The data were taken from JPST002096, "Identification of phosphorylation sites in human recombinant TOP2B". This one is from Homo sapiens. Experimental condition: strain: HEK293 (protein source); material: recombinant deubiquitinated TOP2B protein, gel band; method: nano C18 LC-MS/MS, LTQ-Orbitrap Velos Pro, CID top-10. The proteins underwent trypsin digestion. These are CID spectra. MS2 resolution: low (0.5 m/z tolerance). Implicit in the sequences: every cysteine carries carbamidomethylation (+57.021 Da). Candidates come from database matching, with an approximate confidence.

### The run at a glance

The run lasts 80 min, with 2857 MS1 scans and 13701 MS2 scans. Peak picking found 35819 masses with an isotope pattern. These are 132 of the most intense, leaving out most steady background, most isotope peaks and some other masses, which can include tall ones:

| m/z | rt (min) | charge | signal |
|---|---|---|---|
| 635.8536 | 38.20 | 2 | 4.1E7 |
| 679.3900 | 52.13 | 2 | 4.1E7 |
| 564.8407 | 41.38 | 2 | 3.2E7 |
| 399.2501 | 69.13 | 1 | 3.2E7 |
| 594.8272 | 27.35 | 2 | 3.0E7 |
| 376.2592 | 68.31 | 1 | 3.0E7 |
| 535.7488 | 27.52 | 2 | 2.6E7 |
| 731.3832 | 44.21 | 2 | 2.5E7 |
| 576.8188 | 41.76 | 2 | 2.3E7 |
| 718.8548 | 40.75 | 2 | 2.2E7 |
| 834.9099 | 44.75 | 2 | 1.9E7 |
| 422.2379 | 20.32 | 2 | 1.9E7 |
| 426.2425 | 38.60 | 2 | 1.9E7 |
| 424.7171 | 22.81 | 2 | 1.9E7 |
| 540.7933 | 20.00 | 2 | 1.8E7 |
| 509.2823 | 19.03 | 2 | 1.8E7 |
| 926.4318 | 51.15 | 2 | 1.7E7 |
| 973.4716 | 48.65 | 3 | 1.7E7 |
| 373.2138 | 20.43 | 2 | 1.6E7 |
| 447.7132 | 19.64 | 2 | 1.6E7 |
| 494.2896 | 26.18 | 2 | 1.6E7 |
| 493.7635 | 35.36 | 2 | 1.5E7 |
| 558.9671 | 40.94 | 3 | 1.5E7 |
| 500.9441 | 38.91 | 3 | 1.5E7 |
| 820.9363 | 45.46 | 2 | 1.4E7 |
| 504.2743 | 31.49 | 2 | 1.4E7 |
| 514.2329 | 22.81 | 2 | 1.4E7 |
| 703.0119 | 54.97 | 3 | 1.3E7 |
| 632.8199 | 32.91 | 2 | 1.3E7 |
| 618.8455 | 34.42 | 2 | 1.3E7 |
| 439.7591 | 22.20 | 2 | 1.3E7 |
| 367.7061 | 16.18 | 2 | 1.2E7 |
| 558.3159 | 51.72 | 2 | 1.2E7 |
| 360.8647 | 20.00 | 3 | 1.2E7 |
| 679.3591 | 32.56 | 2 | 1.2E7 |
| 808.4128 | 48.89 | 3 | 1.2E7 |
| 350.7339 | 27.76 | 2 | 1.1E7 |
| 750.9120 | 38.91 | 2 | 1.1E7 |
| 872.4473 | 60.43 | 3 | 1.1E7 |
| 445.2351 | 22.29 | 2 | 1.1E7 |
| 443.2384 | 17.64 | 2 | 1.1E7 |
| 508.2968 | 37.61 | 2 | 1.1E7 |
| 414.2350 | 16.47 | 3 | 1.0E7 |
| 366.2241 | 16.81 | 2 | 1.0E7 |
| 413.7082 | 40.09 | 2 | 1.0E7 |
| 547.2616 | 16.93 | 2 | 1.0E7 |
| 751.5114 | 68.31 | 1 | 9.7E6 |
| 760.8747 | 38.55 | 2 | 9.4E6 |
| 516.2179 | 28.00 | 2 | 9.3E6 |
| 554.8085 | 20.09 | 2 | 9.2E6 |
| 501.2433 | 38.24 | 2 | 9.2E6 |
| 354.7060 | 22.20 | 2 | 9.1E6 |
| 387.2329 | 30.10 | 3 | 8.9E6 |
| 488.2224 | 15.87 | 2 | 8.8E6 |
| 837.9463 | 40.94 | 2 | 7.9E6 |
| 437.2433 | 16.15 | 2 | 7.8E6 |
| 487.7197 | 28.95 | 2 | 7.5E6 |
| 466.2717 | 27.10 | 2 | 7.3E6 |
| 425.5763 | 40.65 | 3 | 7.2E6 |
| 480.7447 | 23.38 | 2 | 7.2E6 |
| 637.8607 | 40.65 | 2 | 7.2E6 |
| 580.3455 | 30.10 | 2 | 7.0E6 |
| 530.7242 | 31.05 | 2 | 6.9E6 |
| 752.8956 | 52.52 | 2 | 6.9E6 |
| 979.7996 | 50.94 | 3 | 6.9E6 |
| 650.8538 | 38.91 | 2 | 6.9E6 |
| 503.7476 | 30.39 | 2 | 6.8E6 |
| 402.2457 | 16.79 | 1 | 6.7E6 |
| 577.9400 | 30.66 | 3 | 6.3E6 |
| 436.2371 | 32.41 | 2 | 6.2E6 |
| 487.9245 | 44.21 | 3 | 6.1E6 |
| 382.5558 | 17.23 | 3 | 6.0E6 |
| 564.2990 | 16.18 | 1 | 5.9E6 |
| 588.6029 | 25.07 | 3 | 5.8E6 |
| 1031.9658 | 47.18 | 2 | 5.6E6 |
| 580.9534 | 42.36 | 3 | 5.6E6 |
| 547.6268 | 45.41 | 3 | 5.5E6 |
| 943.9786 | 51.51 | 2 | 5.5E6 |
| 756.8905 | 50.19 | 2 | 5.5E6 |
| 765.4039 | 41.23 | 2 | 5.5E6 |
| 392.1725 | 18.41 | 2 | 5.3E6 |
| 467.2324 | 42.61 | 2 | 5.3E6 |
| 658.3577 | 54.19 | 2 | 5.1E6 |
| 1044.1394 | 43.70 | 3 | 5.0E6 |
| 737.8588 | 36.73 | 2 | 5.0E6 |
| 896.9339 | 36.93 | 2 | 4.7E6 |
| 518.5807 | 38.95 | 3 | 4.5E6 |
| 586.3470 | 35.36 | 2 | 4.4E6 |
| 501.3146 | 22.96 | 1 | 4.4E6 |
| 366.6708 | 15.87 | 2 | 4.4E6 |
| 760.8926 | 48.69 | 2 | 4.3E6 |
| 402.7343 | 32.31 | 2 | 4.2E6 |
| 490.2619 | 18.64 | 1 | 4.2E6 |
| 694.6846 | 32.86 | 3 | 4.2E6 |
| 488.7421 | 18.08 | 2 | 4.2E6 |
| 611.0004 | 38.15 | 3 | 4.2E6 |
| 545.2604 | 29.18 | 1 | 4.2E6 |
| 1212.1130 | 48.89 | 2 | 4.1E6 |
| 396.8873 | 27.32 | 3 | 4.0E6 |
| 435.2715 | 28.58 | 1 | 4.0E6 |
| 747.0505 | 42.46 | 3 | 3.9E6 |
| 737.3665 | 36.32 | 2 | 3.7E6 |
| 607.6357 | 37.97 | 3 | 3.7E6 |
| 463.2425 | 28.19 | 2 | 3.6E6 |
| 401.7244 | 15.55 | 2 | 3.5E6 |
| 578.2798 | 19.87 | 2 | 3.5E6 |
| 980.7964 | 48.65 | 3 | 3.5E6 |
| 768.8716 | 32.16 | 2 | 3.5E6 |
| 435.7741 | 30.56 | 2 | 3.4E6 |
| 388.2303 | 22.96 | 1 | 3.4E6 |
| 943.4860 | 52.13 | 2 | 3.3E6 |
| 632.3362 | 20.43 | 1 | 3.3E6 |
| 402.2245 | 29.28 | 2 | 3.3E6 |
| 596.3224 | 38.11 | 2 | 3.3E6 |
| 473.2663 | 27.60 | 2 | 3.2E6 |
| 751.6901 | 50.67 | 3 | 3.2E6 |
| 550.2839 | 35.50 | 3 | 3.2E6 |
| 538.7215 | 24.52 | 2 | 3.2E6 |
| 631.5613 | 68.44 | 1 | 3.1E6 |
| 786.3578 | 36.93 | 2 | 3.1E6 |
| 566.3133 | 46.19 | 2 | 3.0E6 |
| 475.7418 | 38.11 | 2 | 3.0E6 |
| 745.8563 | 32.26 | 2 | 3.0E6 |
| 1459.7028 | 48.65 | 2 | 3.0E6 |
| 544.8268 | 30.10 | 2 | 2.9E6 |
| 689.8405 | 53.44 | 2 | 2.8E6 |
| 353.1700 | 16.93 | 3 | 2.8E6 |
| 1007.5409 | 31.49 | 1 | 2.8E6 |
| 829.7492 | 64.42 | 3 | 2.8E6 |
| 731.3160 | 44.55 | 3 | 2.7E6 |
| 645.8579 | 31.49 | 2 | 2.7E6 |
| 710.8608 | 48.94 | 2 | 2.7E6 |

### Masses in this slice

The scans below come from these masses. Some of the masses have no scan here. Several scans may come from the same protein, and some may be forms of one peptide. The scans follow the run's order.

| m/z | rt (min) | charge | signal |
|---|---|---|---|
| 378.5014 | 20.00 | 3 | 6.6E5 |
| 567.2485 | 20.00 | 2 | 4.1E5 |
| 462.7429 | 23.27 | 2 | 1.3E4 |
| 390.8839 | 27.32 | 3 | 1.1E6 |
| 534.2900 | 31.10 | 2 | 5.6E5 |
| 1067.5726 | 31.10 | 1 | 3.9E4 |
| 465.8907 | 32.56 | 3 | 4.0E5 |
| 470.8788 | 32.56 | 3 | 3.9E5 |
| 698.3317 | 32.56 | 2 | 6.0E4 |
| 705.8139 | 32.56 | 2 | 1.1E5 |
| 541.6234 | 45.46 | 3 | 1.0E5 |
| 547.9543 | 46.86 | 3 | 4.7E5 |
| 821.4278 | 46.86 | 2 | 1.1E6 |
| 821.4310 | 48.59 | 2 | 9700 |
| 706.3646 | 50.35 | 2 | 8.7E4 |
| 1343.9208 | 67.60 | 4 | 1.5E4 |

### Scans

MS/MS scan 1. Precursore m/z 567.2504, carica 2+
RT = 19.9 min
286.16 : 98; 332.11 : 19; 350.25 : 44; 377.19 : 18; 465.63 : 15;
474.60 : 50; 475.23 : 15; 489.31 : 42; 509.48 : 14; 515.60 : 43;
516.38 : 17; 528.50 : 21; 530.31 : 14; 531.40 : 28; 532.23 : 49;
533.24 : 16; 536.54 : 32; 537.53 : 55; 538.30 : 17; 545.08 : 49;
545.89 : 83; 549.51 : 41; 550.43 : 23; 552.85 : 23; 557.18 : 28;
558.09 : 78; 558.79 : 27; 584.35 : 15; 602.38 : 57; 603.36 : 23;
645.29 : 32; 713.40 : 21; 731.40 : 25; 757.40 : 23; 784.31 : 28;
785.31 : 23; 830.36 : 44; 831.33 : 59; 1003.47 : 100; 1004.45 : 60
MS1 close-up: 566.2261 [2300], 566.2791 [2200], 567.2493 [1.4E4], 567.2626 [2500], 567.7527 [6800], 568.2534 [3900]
Top hit: VIHELANER and an iron(III) ion in place of three protons (+52.911 Da), position not fixed by the fragments
How sure: 0.90
Peak annotations: 558.09: precursor-H2O 2+ | 602.38: y5 | 532.23: b4 | 350.25: b3 | 830.36: b7 | 489.31: y4 | 645.29: b5 | 784.31: y6 | 603.36: y5 isotope | 332.11: b3-H2O | 533.24: b4 isotope | 584.35: y5-H2O

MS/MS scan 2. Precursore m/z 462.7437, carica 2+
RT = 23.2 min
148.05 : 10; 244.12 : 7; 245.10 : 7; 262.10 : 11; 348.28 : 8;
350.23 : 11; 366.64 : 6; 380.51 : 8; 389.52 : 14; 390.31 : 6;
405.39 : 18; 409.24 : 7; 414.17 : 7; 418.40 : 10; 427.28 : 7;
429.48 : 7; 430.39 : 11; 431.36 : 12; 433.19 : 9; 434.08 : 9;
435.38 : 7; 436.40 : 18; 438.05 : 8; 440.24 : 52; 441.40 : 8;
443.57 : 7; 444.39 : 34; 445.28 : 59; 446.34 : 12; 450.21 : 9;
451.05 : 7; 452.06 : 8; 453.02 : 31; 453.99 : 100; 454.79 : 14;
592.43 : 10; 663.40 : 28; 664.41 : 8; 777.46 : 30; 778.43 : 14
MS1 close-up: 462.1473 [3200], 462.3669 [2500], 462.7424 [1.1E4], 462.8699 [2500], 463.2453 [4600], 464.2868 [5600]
Top hit: VIHELANE
How sure: 0.98
Peak annotations: 453.99: precursor-H2O 2+ | 777.46: b7 | 663.40: b6 | 778.43: b7 isotope | 262.10: y2 | 350.23: b3 | 592.43: b5 | 148.05: y1 | 664.41: b6 isotope | 245.10: y2-NH3 | 244.12: y2-H2O

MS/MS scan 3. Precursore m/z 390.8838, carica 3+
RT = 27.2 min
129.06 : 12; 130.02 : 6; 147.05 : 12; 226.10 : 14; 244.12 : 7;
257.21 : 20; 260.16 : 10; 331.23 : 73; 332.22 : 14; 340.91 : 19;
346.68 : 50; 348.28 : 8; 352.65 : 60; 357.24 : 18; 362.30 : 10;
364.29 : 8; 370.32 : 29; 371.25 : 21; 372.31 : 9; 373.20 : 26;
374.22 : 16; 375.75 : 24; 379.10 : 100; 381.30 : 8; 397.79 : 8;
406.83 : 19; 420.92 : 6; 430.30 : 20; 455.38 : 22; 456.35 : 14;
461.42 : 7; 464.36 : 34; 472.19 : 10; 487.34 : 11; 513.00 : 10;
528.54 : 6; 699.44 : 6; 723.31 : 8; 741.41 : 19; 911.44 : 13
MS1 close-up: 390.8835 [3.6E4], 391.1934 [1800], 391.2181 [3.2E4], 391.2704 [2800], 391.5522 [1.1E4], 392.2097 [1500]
Top hit: DKLDET[Dehydrated]GVALK
How sure: 0.55
Competing matches: DKLDE[Dehydrated]TGVALK 0.30; other 0.15
The site of the modification is ambiguous.
Peak annotations (top candidate): 331.23: y3 | 352.65: y10 3+ | 464.36: y9 2+ | 455.38: y9-H2O 2+ | 430.30: y4 | 741.41: b7 | 357.24: b3 | 226.10: b2-H2O | 911.44: b9 | 147.05: y1 | 129.06: y1-H2O | 487.34: y5 | 260.16: y2 | 472.19: b4 | 362.30: b7-H2O 2+ | 513.00: b10 2+ | 723.31: b7-H2O | 528.54: y10 2+ | 699.44: y7 | 420.92: b8 2+

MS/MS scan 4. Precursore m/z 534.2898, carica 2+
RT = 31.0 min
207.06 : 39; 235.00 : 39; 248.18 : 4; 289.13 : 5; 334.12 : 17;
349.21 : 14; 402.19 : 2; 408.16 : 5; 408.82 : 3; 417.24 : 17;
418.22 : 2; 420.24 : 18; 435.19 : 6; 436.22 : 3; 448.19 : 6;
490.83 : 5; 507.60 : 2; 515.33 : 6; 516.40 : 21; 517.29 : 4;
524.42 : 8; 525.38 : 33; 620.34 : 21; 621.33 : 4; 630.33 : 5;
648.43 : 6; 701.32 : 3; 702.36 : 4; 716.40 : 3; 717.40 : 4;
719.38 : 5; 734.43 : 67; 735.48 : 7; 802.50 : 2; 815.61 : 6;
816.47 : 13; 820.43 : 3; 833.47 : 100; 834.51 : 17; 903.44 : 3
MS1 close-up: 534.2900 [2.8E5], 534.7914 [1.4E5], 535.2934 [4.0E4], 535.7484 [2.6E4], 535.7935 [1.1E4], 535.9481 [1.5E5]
Top hit: SFVNSIATTK
How sure: 0.99
Peak annotations: 833.47: y8 | 734.43: y7 | 235.00: b2 | 207.06: a2 | 525.38: precursor-H2O 2+ | 620.34: y6 | 420.24: y4 | 417.24: y8 2+ | 334.12: b3 | 834.51: y8 isotope | 349.21: y3 | 816.47: y8-NH3 | 735.48: y7 isotope | 448.19: b4 | 515.33: y5-H2O | 648.43: b6 | 719.38: b7 | 490.83: y9 2+ | 630.33: b6-H2O | 248.18: y2 | 717.40: y7-NH3 | 702.36: b7-NH3 | 621.33: y6 isotope | 701.32: b7-H2O | 716.40: y7-H2O | 903.44: b9-H2O | 820.43: b8 | 402.19: y4-H2O | 802.50: b8-H2O

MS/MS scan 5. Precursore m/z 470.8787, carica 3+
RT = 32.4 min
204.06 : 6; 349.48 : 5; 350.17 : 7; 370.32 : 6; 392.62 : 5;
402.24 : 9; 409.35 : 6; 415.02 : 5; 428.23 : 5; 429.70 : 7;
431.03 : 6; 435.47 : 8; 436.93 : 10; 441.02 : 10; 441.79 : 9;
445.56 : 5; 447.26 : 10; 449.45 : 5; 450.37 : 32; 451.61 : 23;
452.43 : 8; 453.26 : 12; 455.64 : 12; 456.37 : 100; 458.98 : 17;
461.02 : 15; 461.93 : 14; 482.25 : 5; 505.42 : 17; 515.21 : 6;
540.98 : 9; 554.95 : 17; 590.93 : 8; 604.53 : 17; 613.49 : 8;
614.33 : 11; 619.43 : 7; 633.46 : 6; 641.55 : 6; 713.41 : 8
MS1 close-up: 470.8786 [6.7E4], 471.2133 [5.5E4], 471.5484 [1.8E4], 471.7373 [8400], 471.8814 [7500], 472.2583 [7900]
Top hit: HVDYVVDQVVGK plus an iron(III) ion in place of three protons (+52.911 Da), site not determined
How sure: 0.90
Peak annotations: 604.53: b10 2+ | 505.42: b8 2+ | 554.95: b9 2+ | 614.33: b5 | 441.02: b7 2+ | 402.24: y4 | 713.41: b6 | 204.06: y2 | 515.21: b4

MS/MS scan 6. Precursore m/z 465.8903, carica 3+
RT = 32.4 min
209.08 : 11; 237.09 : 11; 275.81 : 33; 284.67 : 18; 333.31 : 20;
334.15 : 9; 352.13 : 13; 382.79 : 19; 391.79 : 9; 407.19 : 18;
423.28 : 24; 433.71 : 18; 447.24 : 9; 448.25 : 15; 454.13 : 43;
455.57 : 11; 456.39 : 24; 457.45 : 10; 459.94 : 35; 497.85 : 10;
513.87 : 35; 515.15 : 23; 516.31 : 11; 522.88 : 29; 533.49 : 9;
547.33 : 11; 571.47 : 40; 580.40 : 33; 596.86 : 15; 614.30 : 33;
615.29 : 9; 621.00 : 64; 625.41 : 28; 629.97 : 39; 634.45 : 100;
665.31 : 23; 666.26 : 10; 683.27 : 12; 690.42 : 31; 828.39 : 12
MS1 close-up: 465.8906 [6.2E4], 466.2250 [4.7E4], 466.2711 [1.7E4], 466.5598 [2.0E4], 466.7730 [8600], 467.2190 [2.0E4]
Compared with scan 5, the neutral mass is about 14.97 Da lighter. Shared peaks include scan 5's b4 and b5. Shifted by that mass, divided by the ion's charge: scan 5's b7 2+ to 433.71, b8 2+ to 497.85, b9 2+ to 547.33, b10 2+ to 596.86.
Top hit: HVDYVVDQVVGK with a calcium ion in place of two protons (+37.947 Da) (unlocalised)
How sure: 0.90
Peak annotations: 629.97: y11 2+ | 459.94: precursor-H2O 3+ | 614.30: b5 | 580.40: y10 2+ | 522.88: y9 2+ | 625.41: b11 2+ | 515.15: b4 | 433.71: b7 2+ | 596.86: b10 2+ | 352.13: b3 | 683.27: y6 | 547.33: b9 2+ | 209.08: a2 | 237.09: b2 | 516.31: b4 isotope | 497.85: b8 2+ | 391.79: y7 2+ | 615.29: b5 isotope

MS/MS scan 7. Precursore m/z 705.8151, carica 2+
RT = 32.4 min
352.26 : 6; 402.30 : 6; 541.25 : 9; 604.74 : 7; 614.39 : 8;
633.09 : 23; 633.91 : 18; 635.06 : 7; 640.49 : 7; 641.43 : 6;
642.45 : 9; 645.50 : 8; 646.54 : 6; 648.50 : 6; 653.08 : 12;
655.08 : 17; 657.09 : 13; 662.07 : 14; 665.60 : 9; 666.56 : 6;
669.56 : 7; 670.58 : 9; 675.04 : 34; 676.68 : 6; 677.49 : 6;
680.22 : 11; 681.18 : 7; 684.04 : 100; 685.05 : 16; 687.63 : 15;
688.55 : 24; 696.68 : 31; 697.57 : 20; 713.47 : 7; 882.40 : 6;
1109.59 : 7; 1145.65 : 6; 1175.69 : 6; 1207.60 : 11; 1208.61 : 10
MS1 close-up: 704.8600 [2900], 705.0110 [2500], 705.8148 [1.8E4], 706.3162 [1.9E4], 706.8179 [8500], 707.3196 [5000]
Top hit: unidentified

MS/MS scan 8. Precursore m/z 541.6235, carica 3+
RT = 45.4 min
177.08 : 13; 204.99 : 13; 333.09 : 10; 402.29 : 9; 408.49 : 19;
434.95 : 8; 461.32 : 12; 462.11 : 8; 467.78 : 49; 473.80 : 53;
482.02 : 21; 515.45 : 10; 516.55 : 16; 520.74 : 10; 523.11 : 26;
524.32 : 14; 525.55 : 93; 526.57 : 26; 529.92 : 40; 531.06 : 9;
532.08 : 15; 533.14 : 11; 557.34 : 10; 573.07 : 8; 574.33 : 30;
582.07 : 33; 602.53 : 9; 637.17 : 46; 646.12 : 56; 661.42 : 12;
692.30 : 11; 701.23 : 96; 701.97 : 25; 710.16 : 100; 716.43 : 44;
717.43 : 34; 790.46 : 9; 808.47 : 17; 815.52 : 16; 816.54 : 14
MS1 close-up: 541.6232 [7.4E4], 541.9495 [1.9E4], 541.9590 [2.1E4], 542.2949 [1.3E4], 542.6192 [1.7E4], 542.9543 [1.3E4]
Top hit: GFQQISFVNSIAT[Dehydrated]TK
How sure: 0.40
Competing matches: GFQQISFVNSIATT[Dehydrated]K 0.40; GFQQISFVNS[Dehydrated]IATTK 0.10
The site of the modification is ambiguous.
Peak annotations (top candidate): 710.16: y13 2+ | 525.55: y10 2+ | 646.12: y12 2+ | 716.43: y7 | 582.07: y11 2+ | 574.33: b5 | 482.02: y9 2+ | 408.49: y8 2+ | 808.47: b7 | 815.52: y8 | 177.08: a2 | 204.99: b2 | 461.32: b4 | 661.42: b6 | 557.34: b5-NH3 | 333.09: b3 | 515.45: y5 | 790.46: b7-H2O | 402.29: y4 | 602.53: b11-H2O 2+ or y6

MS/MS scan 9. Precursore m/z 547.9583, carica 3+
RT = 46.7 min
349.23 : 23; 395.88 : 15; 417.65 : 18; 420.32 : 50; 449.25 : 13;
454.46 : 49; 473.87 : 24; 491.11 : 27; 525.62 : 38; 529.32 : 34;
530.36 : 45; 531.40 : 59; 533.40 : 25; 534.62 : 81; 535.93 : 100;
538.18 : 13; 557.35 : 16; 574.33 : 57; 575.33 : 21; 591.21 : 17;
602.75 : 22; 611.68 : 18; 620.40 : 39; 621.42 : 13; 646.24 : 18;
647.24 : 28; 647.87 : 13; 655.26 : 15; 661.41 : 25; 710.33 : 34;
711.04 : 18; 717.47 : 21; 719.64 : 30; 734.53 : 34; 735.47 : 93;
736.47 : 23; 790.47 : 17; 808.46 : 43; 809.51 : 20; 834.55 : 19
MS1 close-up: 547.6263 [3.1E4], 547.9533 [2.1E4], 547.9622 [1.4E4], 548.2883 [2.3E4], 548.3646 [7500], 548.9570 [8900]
Relative to scan 4, this peptide measures about 574.29 Da heavier. Recurring here: that scan's y3, y4, y6 and y8 2+.
Top hit: GFQQISFVN[Deamidated]SIATTK
How sure: 0.90
Peak annotations: 735.47: y7 | 534.62: y10 2+ | 574.33: b5 | 420.32: y4 | 454.46: b8 2+ | 808.46: b7 | 620.40: y6 | 719.64: y13 2+ | 533.40: y5 | 661.41: b6 | 736.47: y7 isotope | 349.23: y3 | 717.47: y7-H2O | 575.33: b5 isotope | 809.51: b7 isotope | 834.55: y8 | 417.65: y8 2+ | 790.47: b7-H2O | 557.35: b5-NH3 | 395.88: b7-H2O 2+ | 621.42: y6 isotope

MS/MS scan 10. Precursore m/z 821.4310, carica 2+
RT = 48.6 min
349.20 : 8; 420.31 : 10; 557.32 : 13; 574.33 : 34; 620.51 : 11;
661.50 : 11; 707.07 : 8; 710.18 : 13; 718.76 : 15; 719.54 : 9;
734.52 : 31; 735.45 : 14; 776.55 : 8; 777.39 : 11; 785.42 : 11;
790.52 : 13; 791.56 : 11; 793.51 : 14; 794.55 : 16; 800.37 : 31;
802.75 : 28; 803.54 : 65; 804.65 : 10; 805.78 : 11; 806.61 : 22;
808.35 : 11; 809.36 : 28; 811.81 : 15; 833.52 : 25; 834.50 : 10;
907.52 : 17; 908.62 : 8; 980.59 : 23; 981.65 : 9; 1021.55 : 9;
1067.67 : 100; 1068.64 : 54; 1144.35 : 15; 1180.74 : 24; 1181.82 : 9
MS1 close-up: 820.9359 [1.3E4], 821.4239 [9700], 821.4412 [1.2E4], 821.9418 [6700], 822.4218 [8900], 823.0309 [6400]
Top hit: GFQQISFVNSIATTK selected as M+1
How sure: 0.90
Peak annotations: 1067.67: y10 | 1068.64: y10 isotope | 574.33: b5 | 734.52: y7 | 833.52: y8 | 1180.74: y11 | 980.59: y9 | 907.52: b8 | 735.45: y7 isotope | 790.52: b7-H2O | 557.32: b5-NH3 | 808.35: b7 | 620.51: y6 | 661.50: b6 | 420.31: y4 | 834.50: y8 isotope | 981.65: y9 isotope | 1181.82: y11 isotope | 1021.55: b9 | 349.20: y3 | 908.62: b8 isotope

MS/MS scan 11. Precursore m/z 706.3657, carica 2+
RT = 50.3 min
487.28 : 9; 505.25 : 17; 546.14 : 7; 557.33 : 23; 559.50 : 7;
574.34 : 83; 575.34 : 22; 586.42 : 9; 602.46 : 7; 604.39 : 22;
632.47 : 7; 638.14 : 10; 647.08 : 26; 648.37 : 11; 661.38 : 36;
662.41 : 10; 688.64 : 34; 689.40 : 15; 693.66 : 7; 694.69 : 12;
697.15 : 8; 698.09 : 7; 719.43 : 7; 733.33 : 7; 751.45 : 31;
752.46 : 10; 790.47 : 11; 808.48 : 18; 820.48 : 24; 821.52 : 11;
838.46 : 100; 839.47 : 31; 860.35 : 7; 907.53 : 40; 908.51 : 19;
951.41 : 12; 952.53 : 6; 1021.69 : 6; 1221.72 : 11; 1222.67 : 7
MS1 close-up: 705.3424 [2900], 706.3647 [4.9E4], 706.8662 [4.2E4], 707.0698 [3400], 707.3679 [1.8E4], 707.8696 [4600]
Against scan 9, this peptide measures about 230.14 Da lighter. Shared peaks include that scan's b5, b6 and b7. Moved by the same mass: that scan's y7 to 505.25 (y5 here), y8 to 604.39 (y6 here).
Top hit: GFQQISFVNSIAT
How sure: 0.99
Peak annotations: 838.46: y8 | 574.34: b5 | 907.53: b8 | 661.38: b6 | 839.47: y8 isotope | 751.45: y7 | 820.48: y8-H2O | 557.33: b5-NH3 | 604.39: y6 | 575.34: b5 isotope | 908.51: b8 isotope | 808.48: b7 | 505.25: y5 | 951.41: y9 | 1221.72: b11 | 790.47: b7-H2O | 821.52: y8-H2O isotope | 662.41: b6 isotope | 752.46: y7 isotope | 586.42: y6-H2O | 487.28: y5-H2O | 733.33: y7-H2O | 1222.67: b11 isotope | 952.53: y9 isotope | 1021.69: b9

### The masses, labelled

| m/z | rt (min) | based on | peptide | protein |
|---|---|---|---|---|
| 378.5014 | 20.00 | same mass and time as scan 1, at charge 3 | VIHELANER plus an iron(III) ion in place of three protons (+52.911 Da), site not determined | TOP2B |
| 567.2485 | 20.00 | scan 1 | VIHELANER with an iron(III) ion in place of three protons (+52.911 Da); the site is not settled | TOP2B |
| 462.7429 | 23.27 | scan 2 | VIHELANE | TOP2B |
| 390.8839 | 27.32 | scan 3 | DKLDET[Dehydrated]GVALK (site uncertain) | TOP2B |
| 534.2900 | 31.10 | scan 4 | SFVNSIATTK | TOP2B |
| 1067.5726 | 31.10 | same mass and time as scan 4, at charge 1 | SFVNSIATTK | TOP2B |
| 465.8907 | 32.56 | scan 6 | HVDYVVDQVVGK with a calcium ion in place of two protons (+37.947 Da); the site is not settled | TOP2B |
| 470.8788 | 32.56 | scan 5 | HVDYVVDQVVGK and an iron(III) ion in place of three protons (+52.911 Da), position not fixed by the fragments | TOP2B |
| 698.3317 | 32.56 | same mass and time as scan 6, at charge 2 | HVDYVVDQVVGK with a calcium ion in place of two protons (+37.947 Da) (unlocalised) | TOP2B |
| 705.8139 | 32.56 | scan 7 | unknown | - |
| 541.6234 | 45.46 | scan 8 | GFQQISFVNSIAT[Dehydrated]TK (site uncertain) | TOP2B |
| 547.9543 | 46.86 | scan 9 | GFQQISFVN[Deamidated]SIATTK | TOP2B |
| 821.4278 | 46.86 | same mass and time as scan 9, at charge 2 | GFQQISFVN[Deamidated]SIATTK | TOP2B |
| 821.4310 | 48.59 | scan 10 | GFQQISFVNSIATTK selected as M+1 | TOP2B |
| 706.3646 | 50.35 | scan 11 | GFQQISFVNSIAT | TOP2B (or a close relative) |
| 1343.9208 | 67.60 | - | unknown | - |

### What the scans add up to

- Scans 1, 2, 3, 4, 5, 6, 8, 9, 10 and 11: 7 peptides of DNA topoisomerase 2-beta (TOP2B, Q02880). These scans cover residues 298-317, 328-342 and 346-357 of its 1626 residues. 1 of the peptides could also come from a close relative.